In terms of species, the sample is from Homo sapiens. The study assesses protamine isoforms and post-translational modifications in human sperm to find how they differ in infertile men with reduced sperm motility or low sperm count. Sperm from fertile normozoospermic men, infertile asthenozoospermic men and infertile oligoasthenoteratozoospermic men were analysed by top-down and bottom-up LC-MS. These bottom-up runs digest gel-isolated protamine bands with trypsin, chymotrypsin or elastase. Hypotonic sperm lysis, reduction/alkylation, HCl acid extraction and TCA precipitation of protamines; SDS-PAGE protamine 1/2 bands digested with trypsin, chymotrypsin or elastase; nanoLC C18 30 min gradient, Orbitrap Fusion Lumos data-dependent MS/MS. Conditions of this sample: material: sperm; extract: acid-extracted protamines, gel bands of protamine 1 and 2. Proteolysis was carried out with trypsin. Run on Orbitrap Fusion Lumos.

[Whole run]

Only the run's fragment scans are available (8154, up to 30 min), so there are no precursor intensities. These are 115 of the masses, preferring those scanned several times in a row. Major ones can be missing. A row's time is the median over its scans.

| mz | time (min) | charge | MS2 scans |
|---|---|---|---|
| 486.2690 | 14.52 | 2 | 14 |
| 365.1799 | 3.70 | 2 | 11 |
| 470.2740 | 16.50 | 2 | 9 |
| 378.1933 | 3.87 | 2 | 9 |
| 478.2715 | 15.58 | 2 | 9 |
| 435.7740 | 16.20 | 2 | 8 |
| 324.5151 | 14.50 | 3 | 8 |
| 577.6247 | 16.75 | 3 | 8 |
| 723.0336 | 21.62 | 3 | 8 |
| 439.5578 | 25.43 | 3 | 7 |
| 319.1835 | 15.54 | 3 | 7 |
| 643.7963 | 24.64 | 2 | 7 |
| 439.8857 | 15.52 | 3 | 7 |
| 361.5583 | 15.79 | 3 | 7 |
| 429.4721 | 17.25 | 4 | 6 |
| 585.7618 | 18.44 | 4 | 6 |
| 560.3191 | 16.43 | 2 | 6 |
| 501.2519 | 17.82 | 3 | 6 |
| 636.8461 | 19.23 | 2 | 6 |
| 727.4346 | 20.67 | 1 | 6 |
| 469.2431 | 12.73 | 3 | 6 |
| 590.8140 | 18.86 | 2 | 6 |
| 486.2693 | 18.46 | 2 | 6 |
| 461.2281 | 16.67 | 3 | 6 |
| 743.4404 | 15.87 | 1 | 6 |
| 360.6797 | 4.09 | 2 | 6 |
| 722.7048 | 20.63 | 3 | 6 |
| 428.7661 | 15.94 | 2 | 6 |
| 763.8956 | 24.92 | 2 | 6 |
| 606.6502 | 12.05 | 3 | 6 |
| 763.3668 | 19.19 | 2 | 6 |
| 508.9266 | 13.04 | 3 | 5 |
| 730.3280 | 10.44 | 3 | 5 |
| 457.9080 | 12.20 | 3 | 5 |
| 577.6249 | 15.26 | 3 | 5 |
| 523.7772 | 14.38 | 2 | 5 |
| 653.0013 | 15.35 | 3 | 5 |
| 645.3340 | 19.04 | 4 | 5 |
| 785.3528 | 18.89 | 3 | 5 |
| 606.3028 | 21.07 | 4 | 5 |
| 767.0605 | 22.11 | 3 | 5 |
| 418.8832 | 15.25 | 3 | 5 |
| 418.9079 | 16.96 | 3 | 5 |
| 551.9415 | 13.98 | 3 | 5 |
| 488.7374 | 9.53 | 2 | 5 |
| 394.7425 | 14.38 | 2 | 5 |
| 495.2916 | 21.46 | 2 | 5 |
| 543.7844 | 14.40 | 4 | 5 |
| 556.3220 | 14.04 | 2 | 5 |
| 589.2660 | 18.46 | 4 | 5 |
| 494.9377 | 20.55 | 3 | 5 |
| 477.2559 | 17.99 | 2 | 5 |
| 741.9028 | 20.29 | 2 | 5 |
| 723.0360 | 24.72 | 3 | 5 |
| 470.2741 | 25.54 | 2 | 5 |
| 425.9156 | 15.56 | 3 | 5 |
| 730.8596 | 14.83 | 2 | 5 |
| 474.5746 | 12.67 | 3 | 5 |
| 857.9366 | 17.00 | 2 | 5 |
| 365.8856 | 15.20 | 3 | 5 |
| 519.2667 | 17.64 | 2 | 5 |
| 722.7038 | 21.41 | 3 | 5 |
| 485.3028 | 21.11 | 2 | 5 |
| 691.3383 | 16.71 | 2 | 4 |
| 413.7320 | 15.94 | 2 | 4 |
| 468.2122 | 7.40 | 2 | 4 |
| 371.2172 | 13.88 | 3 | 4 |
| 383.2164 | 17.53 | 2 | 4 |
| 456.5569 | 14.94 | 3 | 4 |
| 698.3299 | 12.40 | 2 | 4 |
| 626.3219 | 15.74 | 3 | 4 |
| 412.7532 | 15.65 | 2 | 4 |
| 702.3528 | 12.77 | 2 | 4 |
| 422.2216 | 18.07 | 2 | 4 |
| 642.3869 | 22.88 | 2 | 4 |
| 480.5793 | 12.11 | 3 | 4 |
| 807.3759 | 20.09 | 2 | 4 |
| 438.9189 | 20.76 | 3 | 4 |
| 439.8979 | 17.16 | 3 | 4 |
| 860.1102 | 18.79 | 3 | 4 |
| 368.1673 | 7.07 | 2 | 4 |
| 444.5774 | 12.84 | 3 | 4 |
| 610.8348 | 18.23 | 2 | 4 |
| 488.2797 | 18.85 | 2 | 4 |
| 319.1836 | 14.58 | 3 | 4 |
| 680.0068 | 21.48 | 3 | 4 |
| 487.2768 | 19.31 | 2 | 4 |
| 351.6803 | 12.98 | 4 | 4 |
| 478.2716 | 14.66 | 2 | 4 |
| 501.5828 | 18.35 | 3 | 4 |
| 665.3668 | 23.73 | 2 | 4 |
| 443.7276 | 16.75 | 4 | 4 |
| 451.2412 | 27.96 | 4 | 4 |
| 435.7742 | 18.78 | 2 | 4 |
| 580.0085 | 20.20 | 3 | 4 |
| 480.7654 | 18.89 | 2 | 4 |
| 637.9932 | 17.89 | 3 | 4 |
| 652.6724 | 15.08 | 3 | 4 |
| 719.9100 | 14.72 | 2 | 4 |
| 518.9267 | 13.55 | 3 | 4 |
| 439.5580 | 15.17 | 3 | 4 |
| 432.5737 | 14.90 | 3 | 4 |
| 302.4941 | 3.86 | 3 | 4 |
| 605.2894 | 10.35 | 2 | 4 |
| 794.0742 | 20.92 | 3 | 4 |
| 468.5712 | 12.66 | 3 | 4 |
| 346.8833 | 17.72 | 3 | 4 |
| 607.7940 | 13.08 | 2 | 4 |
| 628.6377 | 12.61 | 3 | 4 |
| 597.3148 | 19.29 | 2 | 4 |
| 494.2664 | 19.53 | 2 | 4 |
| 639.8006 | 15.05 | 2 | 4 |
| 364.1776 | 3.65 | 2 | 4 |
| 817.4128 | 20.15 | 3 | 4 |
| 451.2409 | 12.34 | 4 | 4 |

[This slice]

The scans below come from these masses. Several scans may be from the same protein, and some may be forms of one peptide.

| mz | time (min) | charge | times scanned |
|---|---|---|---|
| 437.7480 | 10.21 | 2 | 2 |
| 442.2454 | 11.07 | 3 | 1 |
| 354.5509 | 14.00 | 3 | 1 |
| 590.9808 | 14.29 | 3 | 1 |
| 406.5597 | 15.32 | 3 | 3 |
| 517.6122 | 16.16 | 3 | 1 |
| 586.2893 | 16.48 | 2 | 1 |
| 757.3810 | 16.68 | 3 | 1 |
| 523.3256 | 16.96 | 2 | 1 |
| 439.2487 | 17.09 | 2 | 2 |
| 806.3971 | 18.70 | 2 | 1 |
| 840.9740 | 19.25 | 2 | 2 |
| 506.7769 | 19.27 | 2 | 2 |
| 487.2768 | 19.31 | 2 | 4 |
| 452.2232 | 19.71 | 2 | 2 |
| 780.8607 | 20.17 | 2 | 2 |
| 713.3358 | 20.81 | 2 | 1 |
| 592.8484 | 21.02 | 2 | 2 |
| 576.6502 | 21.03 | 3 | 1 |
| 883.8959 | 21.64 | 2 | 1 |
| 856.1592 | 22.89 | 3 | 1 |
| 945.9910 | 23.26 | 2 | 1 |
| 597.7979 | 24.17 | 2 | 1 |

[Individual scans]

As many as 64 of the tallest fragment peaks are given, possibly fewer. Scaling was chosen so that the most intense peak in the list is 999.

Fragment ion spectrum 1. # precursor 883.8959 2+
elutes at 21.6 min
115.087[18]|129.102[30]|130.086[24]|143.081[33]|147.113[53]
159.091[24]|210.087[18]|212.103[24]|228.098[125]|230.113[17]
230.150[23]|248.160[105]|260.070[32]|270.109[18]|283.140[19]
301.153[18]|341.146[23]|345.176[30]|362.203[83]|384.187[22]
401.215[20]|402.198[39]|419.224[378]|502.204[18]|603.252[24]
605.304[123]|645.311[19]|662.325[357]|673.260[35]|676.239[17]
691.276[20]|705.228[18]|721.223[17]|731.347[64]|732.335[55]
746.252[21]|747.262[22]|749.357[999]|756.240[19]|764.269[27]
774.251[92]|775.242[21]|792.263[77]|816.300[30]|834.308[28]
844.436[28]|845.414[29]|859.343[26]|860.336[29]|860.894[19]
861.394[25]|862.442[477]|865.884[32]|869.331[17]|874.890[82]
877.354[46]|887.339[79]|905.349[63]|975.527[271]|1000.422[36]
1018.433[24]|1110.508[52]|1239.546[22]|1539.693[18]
Sequence: no reliable match

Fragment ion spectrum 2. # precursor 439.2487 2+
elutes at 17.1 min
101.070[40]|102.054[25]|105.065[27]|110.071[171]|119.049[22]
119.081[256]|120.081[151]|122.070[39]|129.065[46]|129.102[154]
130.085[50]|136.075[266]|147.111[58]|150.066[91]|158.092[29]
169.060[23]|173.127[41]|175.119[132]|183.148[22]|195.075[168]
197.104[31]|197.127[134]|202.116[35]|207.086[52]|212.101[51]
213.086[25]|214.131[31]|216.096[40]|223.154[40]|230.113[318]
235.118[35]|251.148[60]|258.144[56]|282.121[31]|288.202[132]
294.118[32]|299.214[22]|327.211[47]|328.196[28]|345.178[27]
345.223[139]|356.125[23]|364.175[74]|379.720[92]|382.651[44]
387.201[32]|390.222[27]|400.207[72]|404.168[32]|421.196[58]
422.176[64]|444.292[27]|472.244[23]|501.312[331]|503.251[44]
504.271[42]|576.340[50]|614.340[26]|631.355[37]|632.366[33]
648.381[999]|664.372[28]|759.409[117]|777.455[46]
Sequence: TQFGVGLR, 99%
From: Dyslexia-associated protein KIAA0319-like protein (KIAA0319L, Q8IZA0)
Ions assigned:
175.119	y1+
288.202	y2+
345.223	y3+
444.292	y4+
501.312	y5+
648.381	y6+
230.113	b2+
158.092	y1-NH3+
327.211	y3-H2O+
328.196	y3-NH3+
631.355	y6-NH3+
759.409	y7-NH3+
212.101	b2-H2O+
213.086	b2-NH3+
202.116	a2+
101.070	Q immonium
120.081	F immonium

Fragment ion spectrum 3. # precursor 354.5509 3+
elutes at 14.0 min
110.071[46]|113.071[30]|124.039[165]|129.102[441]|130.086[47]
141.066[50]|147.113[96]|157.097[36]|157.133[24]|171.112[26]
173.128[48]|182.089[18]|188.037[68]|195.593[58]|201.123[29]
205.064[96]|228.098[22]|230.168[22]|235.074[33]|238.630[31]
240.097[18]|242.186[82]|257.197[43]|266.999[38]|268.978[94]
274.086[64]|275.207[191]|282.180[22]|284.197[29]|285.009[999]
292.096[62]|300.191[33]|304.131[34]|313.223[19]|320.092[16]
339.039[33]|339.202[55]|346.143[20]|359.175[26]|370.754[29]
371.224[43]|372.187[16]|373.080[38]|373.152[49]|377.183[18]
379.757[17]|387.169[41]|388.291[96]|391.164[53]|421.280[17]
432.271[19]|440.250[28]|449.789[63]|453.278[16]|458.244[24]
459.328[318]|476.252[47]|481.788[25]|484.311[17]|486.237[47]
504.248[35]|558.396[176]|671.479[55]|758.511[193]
Sequence: VGM(+15.99)SLVALKK, 99%
From: Histone H1t (H1-6, P22492)
Ions assigned:
147.113	y1+
275.207	y2+
388.291	y3+
459.328	y4+
230.168	y4++
558.396	y5+
671.479	y6+
758.511	y7+
379.757	y7++
453.278	y8++
481.788	y9++
157.097	b2+
304.131	b3+
391.164	b4+
504.248	b5+
130.086	y1-NH3+
257.197	y2-H2O+
370.754	y7-H2O++
421.280	y8-CH4SO++
449.789	y9-CH4SO++
373.152	b4-H2O+
440.250	b5-CH4SO+
486.237	b5-H2O+
129.102	a2+
476.252	a5+
171.112	VA internal
173.128	SL-CO internal
201.123	SL internal
205.064	GM(+15.99) internal
235.074	M(+15.99)S internal
242.186	LK internal
274.086	GM(+15.99)S-H2O internal
282.180	SLV-H2O internal
284.197	LVA internal
292.096	GM(+15.99)S internal
300.191	SLV internal
313.223	ALK internal

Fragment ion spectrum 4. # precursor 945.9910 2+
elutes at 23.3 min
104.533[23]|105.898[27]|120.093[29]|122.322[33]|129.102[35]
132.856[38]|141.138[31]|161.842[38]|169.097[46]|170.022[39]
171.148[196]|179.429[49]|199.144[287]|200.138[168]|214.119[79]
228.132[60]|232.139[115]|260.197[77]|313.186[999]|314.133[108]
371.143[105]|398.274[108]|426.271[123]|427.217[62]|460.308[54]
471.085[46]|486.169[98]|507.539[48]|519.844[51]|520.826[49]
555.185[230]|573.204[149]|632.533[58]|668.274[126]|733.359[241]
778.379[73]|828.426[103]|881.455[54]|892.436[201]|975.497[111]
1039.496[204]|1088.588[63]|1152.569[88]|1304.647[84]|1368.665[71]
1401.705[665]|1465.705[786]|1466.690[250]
Sequence: VVNLPTDLFNSVM(+15.99)NVGR, 99%
From: Ropporin-1A (ROPN1, Q9HAT0) (or a close relative)
Ions assigned:
232.139	y2+
778.379	y7+
892.436	y8+
1039.496	y9+
1152.569	y10+
1368.665	y12+
1465.705	y13+
733.359	y13++
199.144	b2+
313.186	b3+
426.271	b4+
828.426	y8-CH4SO+
975.497	y9-CH4SO+
1088.588	y10-CH4SO+
1304.647	y12-CH4SO+
1401.705	y13-CH4SO+
171.148	a2+
398.274	a4+
200.138	NL-CO internal
214.119	VN internal
228.132	NL internal
314.133	PTD internal
427.217	LPTD internal

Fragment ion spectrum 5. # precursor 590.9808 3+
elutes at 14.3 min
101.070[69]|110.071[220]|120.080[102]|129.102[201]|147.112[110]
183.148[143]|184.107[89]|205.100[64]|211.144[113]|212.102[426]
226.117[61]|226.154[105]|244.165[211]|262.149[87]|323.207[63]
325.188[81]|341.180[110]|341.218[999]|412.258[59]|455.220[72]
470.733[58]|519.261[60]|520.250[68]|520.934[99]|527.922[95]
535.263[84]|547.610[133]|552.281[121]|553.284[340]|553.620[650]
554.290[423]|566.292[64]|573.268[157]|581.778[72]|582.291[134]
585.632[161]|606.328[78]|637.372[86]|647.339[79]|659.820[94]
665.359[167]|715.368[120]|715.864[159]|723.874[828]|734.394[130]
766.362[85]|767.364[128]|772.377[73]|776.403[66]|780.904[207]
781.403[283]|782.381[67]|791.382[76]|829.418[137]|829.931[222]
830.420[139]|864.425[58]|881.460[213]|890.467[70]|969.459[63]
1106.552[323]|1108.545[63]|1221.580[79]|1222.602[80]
Sequence: LPNPKDPQFQQHPPK, 99%
From: Isoform 3 of Calcium-binding tyrosine phosphorylation-regulated protein (CABYR, O75952-3)
Ions assigned:
147.112	y1+
244.165	y2+
341.218	y3+
606.328	y5+
734.394	y6+
881.460	y7+
1221.580	y10+
723.874	y12++
780.904	y13++
520.934	y13+++
829.418	y14++
553.284	y14+++
211.144	b2+
325.188	b3+
665.359	b6+
890.467	b8+
647.339	b11++
715.864	b12++
129.102	y1-H2O+
226.154	y2-H2O+
323.207	y3-H2O+
864.425	y7-NH3+
715.368	y12-NH3++
772.377	y13-NH3++
183.148	a2+
184.107	PN-CO internal
212.102	PN internal
226.117	PQ internal
341.180	PKD internal
552.281	PNPKD internal
566.292	PKDPQ internal
766.362	PQFQQH internal
101.070	Q immonium
110.071	H immonium
120.080	F immonium
553.620	y14+++ 13C
781.403	y13++ 13C

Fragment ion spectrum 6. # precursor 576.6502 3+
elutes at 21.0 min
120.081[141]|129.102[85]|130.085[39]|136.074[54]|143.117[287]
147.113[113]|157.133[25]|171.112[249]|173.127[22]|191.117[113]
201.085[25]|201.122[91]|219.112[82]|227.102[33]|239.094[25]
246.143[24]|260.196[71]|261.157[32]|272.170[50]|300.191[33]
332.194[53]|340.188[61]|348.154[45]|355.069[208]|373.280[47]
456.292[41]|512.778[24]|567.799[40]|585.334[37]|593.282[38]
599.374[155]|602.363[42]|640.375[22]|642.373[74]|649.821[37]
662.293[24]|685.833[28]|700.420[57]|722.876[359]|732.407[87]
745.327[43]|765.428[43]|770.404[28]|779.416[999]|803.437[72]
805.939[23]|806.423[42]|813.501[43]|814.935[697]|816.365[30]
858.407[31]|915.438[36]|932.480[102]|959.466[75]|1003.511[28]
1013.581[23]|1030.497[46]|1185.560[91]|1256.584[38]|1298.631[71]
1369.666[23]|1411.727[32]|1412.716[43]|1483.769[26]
Sequence: VALC(+57.02)N(+0.98)RAELTPELLK, 98%
From: Ropporin-1A (ROPN1, Q9HAT0)
Ions assigned:
147.113	y1+
260.196	y2+
373.280	y3+
599.374	y5+
300.191	y5++
700.420	y6+
813.501	y7+
1013.581	y9+
722.876	y12++
779.416	y13++
814.935	y14++
171.112	b2+
915.438	b8+
129.102	y1-H2O+
130.085	y1-NH3+
770.404	y13-H2O++
805.939	y14-H2O++
806.423	y14-NH3++
143.117	a2+
201.085	AE internal
227.102	PE internal
340.188	PEL internal

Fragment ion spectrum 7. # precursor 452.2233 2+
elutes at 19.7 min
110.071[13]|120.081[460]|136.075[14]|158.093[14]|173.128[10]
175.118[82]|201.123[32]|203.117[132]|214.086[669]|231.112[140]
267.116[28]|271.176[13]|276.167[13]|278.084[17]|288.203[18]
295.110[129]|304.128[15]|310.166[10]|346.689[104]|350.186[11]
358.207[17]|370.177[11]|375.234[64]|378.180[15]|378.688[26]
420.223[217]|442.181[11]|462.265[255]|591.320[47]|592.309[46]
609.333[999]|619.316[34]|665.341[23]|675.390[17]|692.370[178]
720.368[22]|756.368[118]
Sequence: FM(+15.99)FSSLR, 99%
From: Protein FAM209A (FAM209A, Q5JX71) (or a close relative)
Ions assigned:
175.118	y1+
288.203	y2+
375.234	y3+
462.265	y4+
609.333	y5+
756.368	y6+
378.688	y6++
295.110	b2+
442.181	b3+
158.093	y1-NH3+
271.176	y2-NH3+
358.207	y3-NH3+
591.320	y5-H2O+
592.309	y5-NH3+
692.370	y6-CH4SO+
346.689	y6-CH4SO++
370.177	y6-NH3++
231.112	b2-CH4SO+
378.180	b3-CH4SO+
267.116	a2+
420.223	precursor-CH4SO++
173.128	SL-CO internal
201.123	SL internal
120.081	F immonium

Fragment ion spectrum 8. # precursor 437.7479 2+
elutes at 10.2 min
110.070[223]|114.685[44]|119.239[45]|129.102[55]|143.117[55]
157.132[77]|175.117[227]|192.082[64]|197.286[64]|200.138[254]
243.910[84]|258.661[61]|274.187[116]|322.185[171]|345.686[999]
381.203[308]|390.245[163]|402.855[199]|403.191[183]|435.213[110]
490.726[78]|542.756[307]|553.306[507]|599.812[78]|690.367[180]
Sequence: LAHYSKR, 95%
From: Histone H2B type 1-A (H2BC1, Q96A08)
Ions assigned:
175.117	y1+
390.245	y3+
553.306	y4+
690.367	y5+
345.686	y5++
381.203	y6++
322.185	b3+
157.132	a2+
110.070	H immonium

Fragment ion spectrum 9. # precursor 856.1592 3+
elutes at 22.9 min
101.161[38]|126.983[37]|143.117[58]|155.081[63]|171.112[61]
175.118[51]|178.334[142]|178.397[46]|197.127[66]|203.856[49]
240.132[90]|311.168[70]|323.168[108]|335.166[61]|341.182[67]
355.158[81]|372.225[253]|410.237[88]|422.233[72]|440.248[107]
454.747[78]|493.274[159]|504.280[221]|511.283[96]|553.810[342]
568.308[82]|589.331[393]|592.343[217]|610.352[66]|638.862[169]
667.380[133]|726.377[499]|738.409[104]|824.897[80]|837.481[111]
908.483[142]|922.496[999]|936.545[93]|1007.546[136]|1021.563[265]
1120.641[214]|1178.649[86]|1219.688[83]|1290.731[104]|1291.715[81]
Sequence: AVPAATVPATAAGVVAVVVPVPAGEPQK, 90%
From: Y-box-binding protein 2 (YBX2, Q9Y2T7)
Ions assigned:
372.225	y3+
726.377	y7+
922.496	y9+
1120.641	y11+
1219.688	y12+
1290.731	y13+
171.112	b2+
410.237	b5+
511.283	b6+
610.352	b7+
1021.563	b12+
493.274	b6-H2O+
592.343	b7-H2O+
143.117	a2+
197.127	VP internal
240.132	PAA internal
341.182	PAAT internal
355.158	EPQ internal
440.248	PAATV internal

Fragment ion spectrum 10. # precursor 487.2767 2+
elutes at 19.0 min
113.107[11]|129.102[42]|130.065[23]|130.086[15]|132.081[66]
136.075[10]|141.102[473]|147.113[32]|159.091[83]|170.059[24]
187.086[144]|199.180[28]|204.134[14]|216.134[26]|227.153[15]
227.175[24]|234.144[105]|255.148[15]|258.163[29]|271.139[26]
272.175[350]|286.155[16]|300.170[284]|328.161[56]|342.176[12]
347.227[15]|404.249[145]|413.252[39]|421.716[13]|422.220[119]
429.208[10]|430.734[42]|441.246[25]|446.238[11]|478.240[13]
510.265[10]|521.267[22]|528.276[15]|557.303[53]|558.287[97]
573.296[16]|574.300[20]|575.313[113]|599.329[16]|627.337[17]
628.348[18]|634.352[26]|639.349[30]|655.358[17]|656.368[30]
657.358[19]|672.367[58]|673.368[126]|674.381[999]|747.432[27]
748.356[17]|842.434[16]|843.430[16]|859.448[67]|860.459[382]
Sequence: unknown

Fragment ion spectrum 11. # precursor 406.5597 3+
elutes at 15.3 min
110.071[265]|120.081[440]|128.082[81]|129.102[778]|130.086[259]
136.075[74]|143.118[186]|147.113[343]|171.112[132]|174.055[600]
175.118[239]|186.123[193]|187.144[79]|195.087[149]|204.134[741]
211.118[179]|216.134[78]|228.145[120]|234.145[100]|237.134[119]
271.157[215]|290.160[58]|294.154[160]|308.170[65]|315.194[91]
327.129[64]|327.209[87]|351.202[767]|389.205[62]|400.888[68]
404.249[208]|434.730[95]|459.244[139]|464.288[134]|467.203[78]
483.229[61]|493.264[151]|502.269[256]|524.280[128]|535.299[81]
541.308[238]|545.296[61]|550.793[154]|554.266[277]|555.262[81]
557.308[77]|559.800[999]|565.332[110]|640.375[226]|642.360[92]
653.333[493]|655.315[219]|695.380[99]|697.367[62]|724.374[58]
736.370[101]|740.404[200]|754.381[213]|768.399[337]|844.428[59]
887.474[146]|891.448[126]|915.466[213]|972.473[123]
Sequence: VARPGGDTIFGK, 99%
From: Adenosine 5'-monophosphoramidase HINT1 (HINT1, P49773)
Ions assigned:
147.113	y1+
204.134	y2+
351.202	y3+
464.288	y4+
565.332	y5+
891.448	y9+
524.280	y10++
559.800	y11++
171.112	b2+
327.209	b3+
653.333	b7+
754.381	b8+
129.102	y1-H2O+
130.086	y1-NH3+
186.123	y2-H2O+
550.793	y11-H2O++
736.370	b8-H2O+
143.118	a2+
228.145	AR internal
327.129	PGGD internal
120.081	F immonium

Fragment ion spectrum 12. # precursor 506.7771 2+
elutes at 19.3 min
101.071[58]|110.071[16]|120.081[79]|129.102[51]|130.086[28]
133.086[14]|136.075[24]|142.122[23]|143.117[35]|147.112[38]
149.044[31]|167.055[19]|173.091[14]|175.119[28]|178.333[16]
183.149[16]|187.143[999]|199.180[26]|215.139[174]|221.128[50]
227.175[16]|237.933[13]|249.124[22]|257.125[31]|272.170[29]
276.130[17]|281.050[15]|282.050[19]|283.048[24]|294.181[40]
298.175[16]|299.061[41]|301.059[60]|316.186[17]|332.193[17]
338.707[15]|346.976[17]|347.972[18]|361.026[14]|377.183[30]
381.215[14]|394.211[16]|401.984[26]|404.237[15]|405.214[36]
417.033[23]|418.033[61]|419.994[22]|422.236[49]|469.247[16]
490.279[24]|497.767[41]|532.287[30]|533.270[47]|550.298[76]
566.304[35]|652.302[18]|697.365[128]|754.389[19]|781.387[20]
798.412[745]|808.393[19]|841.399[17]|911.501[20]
Sequence: TITFQQFK, 99%
From: Tubulin polymerization-promoting protein family member 2 (TPPP2, P59282)
Ions assigned:
147.112	y1+
294.181	y2+
422.236	y3+
550.298	y4+
697.365	y5+
798.412	y6+
911.501	y7+
215.139	b2+
316.186	b3+
129.102	y1-H2O+
130.086	y1-NH3+
405.214	y3-NH3+
532.287	y4-H2O+
533.270	y4-NH3+
781.387	y6-NH3+
298.175	b3-H2O+
187.143	a2+
497.767	precursor-H2O++
221.128	TF-CO internal
249.124	TF internal
257.125	QQ internal
377.183	TFQ internal
101.071	Q immonium
120.081	F immonium

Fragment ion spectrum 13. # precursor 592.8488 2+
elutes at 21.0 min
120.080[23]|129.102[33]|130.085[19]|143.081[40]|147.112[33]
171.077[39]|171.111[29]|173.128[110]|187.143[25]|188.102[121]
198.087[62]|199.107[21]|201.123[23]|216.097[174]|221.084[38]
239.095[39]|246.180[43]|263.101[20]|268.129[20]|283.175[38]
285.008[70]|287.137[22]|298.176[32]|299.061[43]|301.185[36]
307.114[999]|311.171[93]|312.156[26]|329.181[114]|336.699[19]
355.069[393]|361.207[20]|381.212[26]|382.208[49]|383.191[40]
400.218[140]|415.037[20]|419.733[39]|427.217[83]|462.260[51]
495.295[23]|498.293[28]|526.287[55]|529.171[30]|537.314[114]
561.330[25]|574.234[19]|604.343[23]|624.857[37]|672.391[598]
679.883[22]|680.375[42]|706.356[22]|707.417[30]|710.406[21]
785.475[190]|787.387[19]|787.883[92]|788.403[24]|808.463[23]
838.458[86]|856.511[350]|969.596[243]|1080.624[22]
Sequence: NTLAIPLTDVK, 99%
From: Protein-glutamine gamma-glutamyltransferase 4 (TGM4, P49221)
Ions assigned:
147.112	y1+
246.180	y2+
361.207	y3+
462.260	y4+
672.391	y6+
336.699	y6++
785.475	y7+
856.511	y8+
969.596	y9+
216.097	b2+
329.181	b3+
400.218	b4+
129.102	y1-H2O+
130.085	y1-NH3+
198.087	b2-H2O+
311.171	b3-H2O+
312.156	b3-NH3+
382.208	b4-H2O+
383.191	b4-NH3+
495.295	b5-H2O+
188.102	a2+
301.185	a3+
427.217	PLTD internal
526.287	PLTDV internal

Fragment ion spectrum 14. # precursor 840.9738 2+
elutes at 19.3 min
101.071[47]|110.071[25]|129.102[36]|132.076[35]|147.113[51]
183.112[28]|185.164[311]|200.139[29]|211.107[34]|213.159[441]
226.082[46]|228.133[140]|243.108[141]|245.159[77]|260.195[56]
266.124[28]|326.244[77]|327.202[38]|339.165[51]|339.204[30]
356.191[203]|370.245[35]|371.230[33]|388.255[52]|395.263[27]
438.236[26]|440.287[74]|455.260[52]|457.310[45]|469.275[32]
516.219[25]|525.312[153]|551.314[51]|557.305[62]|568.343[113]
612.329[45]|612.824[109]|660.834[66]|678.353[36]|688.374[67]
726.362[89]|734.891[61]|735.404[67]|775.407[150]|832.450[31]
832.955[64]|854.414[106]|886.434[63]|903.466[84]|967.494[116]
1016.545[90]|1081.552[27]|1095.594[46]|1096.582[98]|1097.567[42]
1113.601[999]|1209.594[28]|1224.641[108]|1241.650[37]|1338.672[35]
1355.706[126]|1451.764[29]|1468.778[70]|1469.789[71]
Sequence: LVLNQPLQSYHQLK, 99%
From: Protein-glutamine gamma-glutamyltransferase 4 (TGM4, P49221)
Ions assigned:
147.113	y1+
260.195	y2+
388.255	y3+
525.312	y4+
688.374	y5+
775.407	y6+
903.466	y7+
1016.545	y8+
1113.601	y9+
557.305	y9++
1241.650	y10+
1355.706	y11+
678.353	y11++
1468.778	y12+
734.891	y12++
213.159	b2+
326.244	b3+
440.287	b4+
568.343	b5+
129.102	y1-H2O+
370.245	y3-H2O+
371.230	y3-NH3+
886.434	y7-NH3+
1095.594	y9-H2O+
1096.582	y9-NH3+
1224.641	y10-NH3+
612.329	y10-H2O++
612.824	y10-NH3++
1338.672	y11-NH3+
1451.764	y12-NH3+
551.314	b5-NH3+
185.164	a2+
832.450	precursor-NH3++
200.139	LN-CO internal
228.133	LN internal
243.108	NQ internal
266.124	HQ internal
327.202	VLN internal
339.204	QPL internal
356.191	LNQ internal
455.260	VLNQ internal
516.219	QSYH internal
101.071	Q immonium
110.071	H immonium
1469.789	y12+ 13C

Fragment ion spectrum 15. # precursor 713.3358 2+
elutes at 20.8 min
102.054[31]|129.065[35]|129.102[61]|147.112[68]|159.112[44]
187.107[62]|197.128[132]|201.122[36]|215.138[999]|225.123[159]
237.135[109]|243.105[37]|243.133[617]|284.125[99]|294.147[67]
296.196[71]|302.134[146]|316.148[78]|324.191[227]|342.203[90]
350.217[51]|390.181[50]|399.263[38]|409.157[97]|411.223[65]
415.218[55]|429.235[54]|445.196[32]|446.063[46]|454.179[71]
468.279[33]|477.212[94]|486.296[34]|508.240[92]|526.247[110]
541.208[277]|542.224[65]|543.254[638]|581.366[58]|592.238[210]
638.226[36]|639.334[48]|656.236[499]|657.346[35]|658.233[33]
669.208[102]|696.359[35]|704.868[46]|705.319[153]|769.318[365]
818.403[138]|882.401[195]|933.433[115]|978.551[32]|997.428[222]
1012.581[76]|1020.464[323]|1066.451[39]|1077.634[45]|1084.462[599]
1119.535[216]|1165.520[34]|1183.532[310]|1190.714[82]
Sequence: EIVSDLIDSC(+57.02)M(+15.99)K, 99%
From: A-kinase anchor protein 4 (AKAP4, Q5JQC9)
Ions assigned:
147.112	y1+
294.147	y2+
454.179	y3+
541.208	y4+
656.236	y5+
769.318	y6+
882.401	y7+
997.428	y8+
1084.462	y9+
1183.532	y10+
243.133	b2+
342.203	b3+
429.235	b4+
657.346	b6+
129.102	y1-H2O+
390.181	y3-CH4SO+
477.212	y4-CH4SO+
592.238	y5-CH4SO+
638.226	y5-H2O+
705.319	y6-CH4SO+
818.403	y7-CH4SO+
933.433	y8-CH4SO+
1020.464	y9-CH4SO+
1066.451	y9-H2O+
1119.535	y10-CH4SO+
1165.520	y10-H2O+
225.123	b2-H2O+
324.191	b3-H2O+
411.223	b4-H2O+
526.247	b5-H2O+
639.334	b6-H2O+
102.054	a1+
215.138	a2+
159.112	VS-CO internal
187.107	VS internal
284.125	VSD-H2O internal
302.134	VSD internal
316.148	SDL internal
415.218	IVSD internal

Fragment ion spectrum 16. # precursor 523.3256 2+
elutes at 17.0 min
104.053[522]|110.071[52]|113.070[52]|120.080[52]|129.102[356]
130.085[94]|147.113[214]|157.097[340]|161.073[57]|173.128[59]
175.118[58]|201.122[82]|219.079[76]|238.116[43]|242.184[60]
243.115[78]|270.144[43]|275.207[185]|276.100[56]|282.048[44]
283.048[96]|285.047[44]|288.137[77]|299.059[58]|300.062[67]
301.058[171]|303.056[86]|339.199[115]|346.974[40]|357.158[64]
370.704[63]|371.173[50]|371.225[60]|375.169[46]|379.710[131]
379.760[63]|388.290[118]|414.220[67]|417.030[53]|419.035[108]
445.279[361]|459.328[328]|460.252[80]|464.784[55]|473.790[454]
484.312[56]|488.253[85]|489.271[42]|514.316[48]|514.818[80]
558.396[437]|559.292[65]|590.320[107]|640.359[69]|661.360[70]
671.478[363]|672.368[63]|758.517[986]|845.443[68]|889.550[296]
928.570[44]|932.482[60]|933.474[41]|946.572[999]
Compared with scan 3, the neutral mass is about 15.99 Da lighter. The peaks in common include scan 3's y1+, y2+, y3+, y4+, y5+, y6+, y7+ and y7++. Moved by the same mass, divided by the ion's charge: scan 3's b3+ to 288.137, b4+ to 375.169, b5+ to 488.253, y8++ to 445.279, y9++ to 473.790.
Sequence: VGMSLVALKK, 99%
From: Histone H1t (H1-6, P22492)
Ions assigned:
147.113	y1+
275.207	y2+
388.290	y3+
459.328	y4+
558.396	y5+
671.478	y6+
758.517	y7+
379.760	y7++
889.550	y8+
445.279	y8++
946.572	y9+
473.790	y9++
157.097	b2+
288.137	b3+
375.169	b4+
488.253	b5+
130.085	y1-NH3+
928.570	y9-H2O+
464.784	y9-H2O++
357.158	b4-H2O+
129.102	a2+
514.316	precursor-H2O++
173.128	SL-CO internal
201.122	SL internal
219.079	MS internal
242.184	LK internal
276.100	GMS internal
371.225	SLVA internal
104.053	M immonium

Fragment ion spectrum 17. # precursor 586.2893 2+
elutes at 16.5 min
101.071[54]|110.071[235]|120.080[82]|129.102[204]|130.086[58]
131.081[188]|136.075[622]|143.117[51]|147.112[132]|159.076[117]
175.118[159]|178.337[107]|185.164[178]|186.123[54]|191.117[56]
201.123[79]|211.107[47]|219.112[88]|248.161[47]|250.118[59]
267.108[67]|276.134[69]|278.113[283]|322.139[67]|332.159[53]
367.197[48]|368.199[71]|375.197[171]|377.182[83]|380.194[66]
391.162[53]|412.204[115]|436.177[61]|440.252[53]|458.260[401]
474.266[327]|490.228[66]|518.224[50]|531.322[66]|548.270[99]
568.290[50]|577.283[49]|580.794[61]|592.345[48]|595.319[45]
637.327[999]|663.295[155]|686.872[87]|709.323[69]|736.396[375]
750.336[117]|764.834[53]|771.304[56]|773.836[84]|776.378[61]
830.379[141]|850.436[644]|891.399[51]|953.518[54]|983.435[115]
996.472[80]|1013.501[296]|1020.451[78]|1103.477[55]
Sequence: SAYNVYVAER, 99%
From: Transcription factor A, mitochondrial (TFAM, Q00059)
Ions assigned:
175.118	y1+
375.197	y3+
474.266	y4+
637.327	y5+
736.396	y6+
850.436	y7+
1013.501	y8+
159.076	b2+
322.139	b3+
436.177	b4+
996.472	y8-NH3+
518.224	b5-NH3+
131.081	a2+
577.283	precursor-H2O++
250.118	YN-CO internal
278.113	YN internal
377.182	YNV internal
136.075	Y immonium
Looks chimeric with: VIEHIM(+15.99)EDLDTNADK, charge 3, m/z 586.95; its peaks: y1+ 147.112, b5+ 592.345, y6+ 663.295, y7+ 776.378, y8+ 891.399

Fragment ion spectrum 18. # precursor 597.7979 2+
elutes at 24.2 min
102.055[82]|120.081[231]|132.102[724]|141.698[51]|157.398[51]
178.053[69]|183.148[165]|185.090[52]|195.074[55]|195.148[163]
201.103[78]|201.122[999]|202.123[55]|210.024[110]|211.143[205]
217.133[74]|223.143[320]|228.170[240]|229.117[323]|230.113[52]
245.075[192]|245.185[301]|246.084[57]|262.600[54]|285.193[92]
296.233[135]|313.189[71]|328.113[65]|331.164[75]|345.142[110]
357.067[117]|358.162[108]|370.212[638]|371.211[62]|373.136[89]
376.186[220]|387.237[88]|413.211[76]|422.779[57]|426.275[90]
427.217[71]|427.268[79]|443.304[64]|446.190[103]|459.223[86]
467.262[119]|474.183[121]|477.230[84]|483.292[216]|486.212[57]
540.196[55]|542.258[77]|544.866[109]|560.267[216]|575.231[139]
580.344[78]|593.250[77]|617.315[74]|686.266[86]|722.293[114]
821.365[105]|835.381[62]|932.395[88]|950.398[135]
Sequence: NTGMNMSITLI, 45%
From: Isoform 3 of Platelet glycoprotein VI (GP6, Q9HCN6-3), if the peptide is right
Ions assigned:
132.102	y1+
245.185	y2+
950.398	b9+
932.395	b9-H2O+

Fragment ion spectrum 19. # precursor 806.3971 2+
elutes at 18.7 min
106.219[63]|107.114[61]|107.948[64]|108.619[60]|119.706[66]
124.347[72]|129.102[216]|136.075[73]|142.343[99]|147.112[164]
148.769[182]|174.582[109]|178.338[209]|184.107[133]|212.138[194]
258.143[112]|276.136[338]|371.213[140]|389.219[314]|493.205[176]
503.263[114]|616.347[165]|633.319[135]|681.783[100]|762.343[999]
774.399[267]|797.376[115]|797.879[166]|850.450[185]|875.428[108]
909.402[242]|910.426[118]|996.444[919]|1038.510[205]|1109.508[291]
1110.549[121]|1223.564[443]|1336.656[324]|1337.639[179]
Sequence: M(+15.99)KLNISFPATGC(+57.02)Q(+0.98)K, 98%
From: Small ribosomal subunit protein eS6 (RPS6, P62753)
Ions assigned:
147.112	y1+
493.205	y4+
762.343	y7+
909.402	y8+
996.444	y9+
1223.564	y11+
276.136	b2+
389.219	b3+
503.263	b4+
616.347	b5+
850.450	b7+
129.102	y1-H2O+
258.143	y2-H2O+
212.138	b2-CH4SO+
371.213	b3-H2O+
774.399	precursor-CH4SO++
797.879	precursor-NH3++

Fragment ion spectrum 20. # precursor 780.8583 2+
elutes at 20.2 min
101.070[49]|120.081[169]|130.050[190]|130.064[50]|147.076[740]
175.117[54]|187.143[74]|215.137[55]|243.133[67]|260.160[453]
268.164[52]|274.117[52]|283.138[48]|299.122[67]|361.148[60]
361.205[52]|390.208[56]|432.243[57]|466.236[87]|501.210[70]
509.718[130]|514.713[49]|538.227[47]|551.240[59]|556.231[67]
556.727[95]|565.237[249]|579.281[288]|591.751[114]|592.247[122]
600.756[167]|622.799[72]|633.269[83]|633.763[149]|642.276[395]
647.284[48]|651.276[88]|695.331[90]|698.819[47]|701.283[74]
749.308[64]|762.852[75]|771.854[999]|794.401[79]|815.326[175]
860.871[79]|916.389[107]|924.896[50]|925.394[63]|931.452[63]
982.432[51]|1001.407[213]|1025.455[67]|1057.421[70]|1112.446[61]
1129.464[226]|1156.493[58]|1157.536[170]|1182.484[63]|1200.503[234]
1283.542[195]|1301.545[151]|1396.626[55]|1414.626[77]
Sequence: TPSDHYNWQATLQ, 99%
From: Protein-glutamine gamma-glutamyltransferase 4 (TGM4, P49221)
Ions assigned:
147.076	y1+
260.160	y2+
361.205	y3+
432.243	y4+
538.227	b5+
701.283	b6+
815.326	b7+
1001.407	b8+
501.210	b8++
1129.464	b9+
565.237	b9++
1200.503	b10+
600.756	b10++
1301.545	b11+
651.276	b11++
1414.626	b12+
130.050	y1-NH3+
243.133	y2-NH3+
1112.446	b9-NH3+
556.231	b9-H2O++
556.727	b9-NH3++
1182.484	b10-H2O+
591.751	b10-H2O++
592.247	b10-NH3++
1283.542	b11-H2O+
642.276	b11-H2O++
1396.626	b12-H2O+
698.819	b12-H2O++
771.854	precursor-H2O++
187.143	TL-CO internal
215.137	TL internal
101.070	Q immonium

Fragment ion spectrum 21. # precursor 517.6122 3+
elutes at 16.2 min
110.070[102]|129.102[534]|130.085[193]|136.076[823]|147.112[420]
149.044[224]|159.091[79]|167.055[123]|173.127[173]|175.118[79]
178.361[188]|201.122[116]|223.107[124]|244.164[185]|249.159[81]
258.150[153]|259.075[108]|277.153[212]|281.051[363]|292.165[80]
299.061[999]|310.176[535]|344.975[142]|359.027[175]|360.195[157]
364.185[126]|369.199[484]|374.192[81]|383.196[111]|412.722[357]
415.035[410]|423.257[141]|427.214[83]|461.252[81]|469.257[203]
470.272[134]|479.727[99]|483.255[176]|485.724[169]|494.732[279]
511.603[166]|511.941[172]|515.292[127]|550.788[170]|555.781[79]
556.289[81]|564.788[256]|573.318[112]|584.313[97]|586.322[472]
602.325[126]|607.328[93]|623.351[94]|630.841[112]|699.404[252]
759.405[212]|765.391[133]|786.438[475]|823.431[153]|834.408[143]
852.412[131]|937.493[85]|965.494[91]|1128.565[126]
Sequence: TRKESYSIYIYK, 99%
From: Histone H2B type 1-A (H2BC1, Q96A08)
Ions assigned:
147.112	y1+
310.176	y2+
423.257	y3+
586.322	y4+
699.404	y5+
786.438	y6+
515.292	b4+
258.150	b4++
602.325	b5+
765.391	b6+
383.196	b6++
852.412	b7+
965.494	b8+
483.255	b8++
1128.565	b9+
564.788	b9++
129.102	y1-H2O+
130.085	y1-NH3+
292.165	y2-H2O+
584.313	b5-H2O+
374.192	b6-H2O++
834.408	b7-H2O+
555.781	b9-H2O++
511.603	precursor-H2O+++
511.941	precursor-NH3+++
173.127	SI-CO internal
201.122	SI internal
249.159	IY-CO internal
277.153	IY internal
364.185	YSI internal
136.076	Y immonium

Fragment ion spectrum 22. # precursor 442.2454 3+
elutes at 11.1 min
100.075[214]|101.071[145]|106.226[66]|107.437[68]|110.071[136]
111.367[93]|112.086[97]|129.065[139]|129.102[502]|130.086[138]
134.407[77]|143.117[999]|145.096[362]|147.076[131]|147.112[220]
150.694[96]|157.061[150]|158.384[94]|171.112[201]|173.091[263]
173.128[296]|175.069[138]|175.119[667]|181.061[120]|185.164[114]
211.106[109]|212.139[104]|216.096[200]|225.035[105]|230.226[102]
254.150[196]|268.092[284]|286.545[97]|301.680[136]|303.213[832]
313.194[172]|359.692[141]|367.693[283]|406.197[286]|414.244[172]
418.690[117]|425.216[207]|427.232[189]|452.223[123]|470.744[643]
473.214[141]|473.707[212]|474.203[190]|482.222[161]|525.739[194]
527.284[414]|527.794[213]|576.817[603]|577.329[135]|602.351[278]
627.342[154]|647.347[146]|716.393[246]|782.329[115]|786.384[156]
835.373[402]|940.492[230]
Sequence: ATVISHNPETKK, 99%
From: Large ribosomal subunit protein uL2 (RPL8, P62917)
Ions assigned:
147.112	y1+
602.351	y5+
301.680	y5++
716.393	y6+
427.232	y7++
940.492	y8+
470.744	y8++
527.284	y9++
576.817	y10++
627.342	y11++
173.091	b2+
129.102	y1-H2O+
130.086	y1-NH3+
254.150	b3-H2O+
145.096	a2+
452.223	ISHN internal
110.071	H immonium

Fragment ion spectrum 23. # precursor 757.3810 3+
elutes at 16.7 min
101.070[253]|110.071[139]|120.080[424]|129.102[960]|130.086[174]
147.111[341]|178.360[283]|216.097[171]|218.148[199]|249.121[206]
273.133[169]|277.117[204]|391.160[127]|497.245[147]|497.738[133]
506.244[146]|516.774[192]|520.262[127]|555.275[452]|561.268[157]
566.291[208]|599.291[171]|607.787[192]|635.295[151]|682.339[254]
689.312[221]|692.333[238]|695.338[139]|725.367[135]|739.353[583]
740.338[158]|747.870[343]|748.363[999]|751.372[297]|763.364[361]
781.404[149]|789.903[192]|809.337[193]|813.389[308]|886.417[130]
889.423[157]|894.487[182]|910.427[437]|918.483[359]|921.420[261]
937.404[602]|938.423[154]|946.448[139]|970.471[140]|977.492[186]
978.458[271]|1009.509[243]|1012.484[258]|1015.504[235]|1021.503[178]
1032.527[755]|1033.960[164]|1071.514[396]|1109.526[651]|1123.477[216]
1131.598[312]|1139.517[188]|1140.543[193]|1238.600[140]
Sequence: none found

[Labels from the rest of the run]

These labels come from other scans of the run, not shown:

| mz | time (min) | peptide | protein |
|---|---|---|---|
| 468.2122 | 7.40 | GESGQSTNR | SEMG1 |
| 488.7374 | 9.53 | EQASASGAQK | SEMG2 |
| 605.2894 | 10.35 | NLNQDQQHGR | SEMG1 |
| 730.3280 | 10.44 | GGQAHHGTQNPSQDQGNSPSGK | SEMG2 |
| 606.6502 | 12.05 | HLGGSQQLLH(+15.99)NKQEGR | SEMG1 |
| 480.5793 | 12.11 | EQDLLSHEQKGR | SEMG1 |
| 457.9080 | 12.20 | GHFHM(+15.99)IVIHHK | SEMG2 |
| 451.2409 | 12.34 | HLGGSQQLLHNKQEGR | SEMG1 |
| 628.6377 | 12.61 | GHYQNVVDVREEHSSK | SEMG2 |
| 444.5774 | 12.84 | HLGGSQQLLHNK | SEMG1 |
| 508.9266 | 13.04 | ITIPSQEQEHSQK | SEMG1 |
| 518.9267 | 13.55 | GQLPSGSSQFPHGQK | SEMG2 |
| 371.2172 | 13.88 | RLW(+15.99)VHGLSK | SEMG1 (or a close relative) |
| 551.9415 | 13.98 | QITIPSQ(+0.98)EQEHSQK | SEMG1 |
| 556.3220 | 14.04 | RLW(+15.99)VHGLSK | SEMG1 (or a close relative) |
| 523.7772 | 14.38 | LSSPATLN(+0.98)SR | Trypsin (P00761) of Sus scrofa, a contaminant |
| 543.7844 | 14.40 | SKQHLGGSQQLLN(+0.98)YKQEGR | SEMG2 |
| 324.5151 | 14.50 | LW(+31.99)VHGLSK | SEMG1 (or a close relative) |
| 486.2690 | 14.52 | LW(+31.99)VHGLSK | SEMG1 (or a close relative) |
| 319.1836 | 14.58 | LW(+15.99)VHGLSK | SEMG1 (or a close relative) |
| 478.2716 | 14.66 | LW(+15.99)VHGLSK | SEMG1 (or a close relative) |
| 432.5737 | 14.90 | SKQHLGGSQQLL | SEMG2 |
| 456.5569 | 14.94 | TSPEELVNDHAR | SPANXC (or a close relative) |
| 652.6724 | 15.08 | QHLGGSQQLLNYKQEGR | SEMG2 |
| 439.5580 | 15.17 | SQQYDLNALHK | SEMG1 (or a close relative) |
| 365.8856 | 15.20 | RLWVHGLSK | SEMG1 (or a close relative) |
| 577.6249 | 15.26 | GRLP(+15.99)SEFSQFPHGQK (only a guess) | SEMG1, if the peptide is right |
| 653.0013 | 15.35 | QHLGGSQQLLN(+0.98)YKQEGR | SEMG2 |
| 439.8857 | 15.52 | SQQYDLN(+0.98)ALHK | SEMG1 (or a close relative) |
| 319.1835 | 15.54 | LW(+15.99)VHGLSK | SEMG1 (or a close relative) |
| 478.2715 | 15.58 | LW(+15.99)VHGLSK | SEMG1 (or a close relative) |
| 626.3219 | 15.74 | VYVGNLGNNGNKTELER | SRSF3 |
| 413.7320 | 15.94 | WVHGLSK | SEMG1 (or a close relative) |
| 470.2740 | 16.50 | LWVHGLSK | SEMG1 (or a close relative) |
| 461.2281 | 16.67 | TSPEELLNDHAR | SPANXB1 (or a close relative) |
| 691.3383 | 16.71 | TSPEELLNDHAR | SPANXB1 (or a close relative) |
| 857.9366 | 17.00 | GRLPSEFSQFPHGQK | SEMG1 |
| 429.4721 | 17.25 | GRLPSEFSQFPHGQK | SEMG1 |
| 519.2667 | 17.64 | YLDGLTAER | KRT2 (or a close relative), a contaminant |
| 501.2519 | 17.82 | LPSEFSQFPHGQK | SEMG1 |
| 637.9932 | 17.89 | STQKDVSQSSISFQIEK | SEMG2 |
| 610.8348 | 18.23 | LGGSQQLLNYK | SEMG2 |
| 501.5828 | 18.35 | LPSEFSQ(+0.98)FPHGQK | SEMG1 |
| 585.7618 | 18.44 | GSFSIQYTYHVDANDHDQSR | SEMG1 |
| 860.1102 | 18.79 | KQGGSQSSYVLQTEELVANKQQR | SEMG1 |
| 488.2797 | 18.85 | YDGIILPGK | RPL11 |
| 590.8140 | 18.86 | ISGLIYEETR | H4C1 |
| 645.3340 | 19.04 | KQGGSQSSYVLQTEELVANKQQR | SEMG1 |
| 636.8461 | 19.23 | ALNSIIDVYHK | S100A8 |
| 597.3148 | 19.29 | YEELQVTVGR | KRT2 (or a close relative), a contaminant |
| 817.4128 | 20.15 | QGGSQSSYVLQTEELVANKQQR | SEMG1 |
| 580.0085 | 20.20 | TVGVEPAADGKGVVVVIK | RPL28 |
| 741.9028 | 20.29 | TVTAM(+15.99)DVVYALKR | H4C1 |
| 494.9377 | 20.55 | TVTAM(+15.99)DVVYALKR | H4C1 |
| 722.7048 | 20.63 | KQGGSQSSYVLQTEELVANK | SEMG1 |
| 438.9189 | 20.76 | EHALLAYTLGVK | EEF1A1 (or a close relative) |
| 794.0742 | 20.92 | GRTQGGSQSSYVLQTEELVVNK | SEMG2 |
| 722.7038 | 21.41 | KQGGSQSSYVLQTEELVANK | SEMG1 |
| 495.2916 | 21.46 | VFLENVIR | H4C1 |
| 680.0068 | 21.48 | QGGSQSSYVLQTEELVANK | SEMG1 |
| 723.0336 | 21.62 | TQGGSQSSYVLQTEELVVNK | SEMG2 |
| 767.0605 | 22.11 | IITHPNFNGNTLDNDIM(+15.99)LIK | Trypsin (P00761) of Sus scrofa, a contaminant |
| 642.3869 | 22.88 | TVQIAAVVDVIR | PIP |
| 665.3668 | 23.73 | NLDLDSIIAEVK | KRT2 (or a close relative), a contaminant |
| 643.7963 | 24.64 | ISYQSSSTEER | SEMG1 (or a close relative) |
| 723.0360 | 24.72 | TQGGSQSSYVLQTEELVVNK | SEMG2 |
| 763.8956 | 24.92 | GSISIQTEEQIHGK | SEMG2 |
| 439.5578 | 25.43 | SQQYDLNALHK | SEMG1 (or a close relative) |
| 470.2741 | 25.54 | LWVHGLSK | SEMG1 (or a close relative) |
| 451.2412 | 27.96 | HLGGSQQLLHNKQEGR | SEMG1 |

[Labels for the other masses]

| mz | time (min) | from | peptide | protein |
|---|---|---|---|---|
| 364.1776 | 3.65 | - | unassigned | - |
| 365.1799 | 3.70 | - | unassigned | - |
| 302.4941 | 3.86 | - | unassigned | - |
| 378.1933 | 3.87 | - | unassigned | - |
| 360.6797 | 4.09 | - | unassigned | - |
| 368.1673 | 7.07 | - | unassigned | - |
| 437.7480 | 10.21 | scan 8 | LAHYSKR | H2BC1 |
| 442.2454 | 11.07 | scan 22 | ATVISHNPETKK | RPL8 |
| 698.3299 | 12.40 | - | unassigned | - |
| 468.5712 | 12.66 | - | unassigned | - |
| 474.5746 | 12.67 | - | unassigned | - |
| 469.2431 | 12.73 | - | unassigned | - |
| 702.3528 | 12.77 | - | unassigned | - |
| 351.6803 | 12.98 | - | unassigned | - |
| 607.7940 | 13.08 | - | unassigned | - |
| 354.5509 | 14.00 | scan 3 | VGM(+15.99)SLVALKK | H1-6 |
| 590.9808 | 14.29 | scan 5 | LPNPKDPQFQQHPPK | CABYR |
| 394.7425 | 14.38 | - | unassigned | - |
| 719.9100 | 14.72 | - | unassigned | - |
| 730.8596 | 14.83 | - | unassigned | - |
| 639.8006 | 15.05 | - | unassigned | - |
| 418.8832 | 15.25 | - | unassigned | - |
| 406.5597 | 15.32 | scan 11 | VARPGGDTIFGK | HINT1 |
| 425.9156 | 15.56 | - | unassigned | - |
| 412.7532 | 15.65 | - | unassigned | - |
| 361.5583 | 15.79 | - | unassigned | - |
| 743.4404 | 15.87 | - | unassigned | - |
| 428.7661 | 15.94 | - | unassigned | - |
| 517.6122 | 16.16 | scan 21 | TRKESYSIYIYK | H2BC1 |
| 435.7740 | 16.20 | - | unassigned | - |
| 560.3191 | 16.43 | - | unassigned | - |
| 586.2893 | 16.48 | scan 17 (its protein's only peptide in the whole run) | SAYNVYVAER | TFAM (rests on one peptide) |
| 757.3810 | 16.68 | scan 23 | unassigned | - |
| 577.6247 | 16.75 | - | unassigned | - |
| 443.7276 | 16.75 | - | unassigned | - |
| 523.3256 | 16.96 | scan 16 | VGMSLVALKK | H1-6 |
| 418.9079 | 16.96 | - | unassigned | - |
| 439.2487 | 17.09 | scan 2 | TQFGVGLR | KIAA0319L |
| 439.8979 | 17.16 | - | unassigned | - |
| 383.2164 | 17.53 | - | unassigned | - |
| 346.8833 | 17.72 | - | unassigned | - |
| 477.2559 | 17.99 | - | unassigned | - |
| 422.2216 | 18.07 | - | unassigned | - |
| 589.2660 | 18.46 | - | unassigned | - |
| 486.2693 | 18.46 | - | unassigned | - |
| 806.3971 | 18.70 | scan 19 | M(+15.99)KLNISFPATGC(+57.02)Q(+0.98)K | RPS6 |
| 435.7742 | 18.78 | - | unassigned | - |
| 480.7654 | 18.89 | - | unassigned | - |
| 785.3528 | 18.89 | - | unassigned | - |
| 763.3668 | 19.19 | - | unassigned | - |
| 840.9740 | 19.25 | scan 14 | LVLNQPLQSYHQLK | TGM4 |
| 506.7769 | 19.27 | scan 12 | TITFQQFK | TPPP2 |
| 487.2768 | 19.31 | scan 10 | unassigned | - |
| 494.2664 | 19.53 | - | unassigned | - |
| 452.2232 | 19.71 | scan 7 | FM(+15.99)FSSLR | FAM209A (or a close relative) |
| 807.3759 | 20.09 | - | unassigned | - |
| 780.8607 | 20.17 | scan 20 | TPSDHYNWQATLQ | TGM4 |
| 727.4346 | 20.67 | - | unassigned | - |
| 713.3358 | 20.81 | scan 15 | EIVSDLIDSC(+57.02)M(+15.99)K | AKAP4 |
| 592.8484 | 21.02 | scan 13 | NTLAIPLTDVK | TGM4 |
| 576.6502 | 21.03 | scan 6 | VALC(+57.02)N(+0.98)RAELTPELLK | ROPN1 |
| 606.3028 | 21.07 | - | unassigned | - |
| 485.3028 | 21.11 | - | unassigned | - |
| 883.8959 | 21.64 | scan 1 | unassigned | - |
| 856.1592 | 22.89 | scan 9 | AVPAATVPATAAGVVAVVVPVPAGEPQK | YBX2 |
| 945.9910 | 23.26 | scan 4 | VVNLPTDLFNSVM(+15.99)NVGR | ROPN1 (or a close relative) |
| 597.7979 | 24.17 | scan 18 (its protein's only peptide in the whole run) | NTGMNMSITLI (only a guess) | GP6, if the peptide is right (rests on one peptide) |

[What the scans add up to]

- Scans 4 and 6: 2 peptides of Ropporin-1A (ROPN1, Q9HAT0). These scans cover residues 59-73 and 96-112 of its 212 residues. 1 of the peptides could also come from a close relative.
- Scans 8 and 21: 2 peptides of Histone H2B type 1-A (H2BC1, Q96A08). These scans cover residues 34-45 and 82-88 of its 127 residues.
- Scans 13, 14 and 20: 3 peptides of Protein-glutamine gamma-glutamyltransferase 4 (TGM4, P49221). These scans cover residues 46-59, 82-94 and 611-621 of its 684 residues.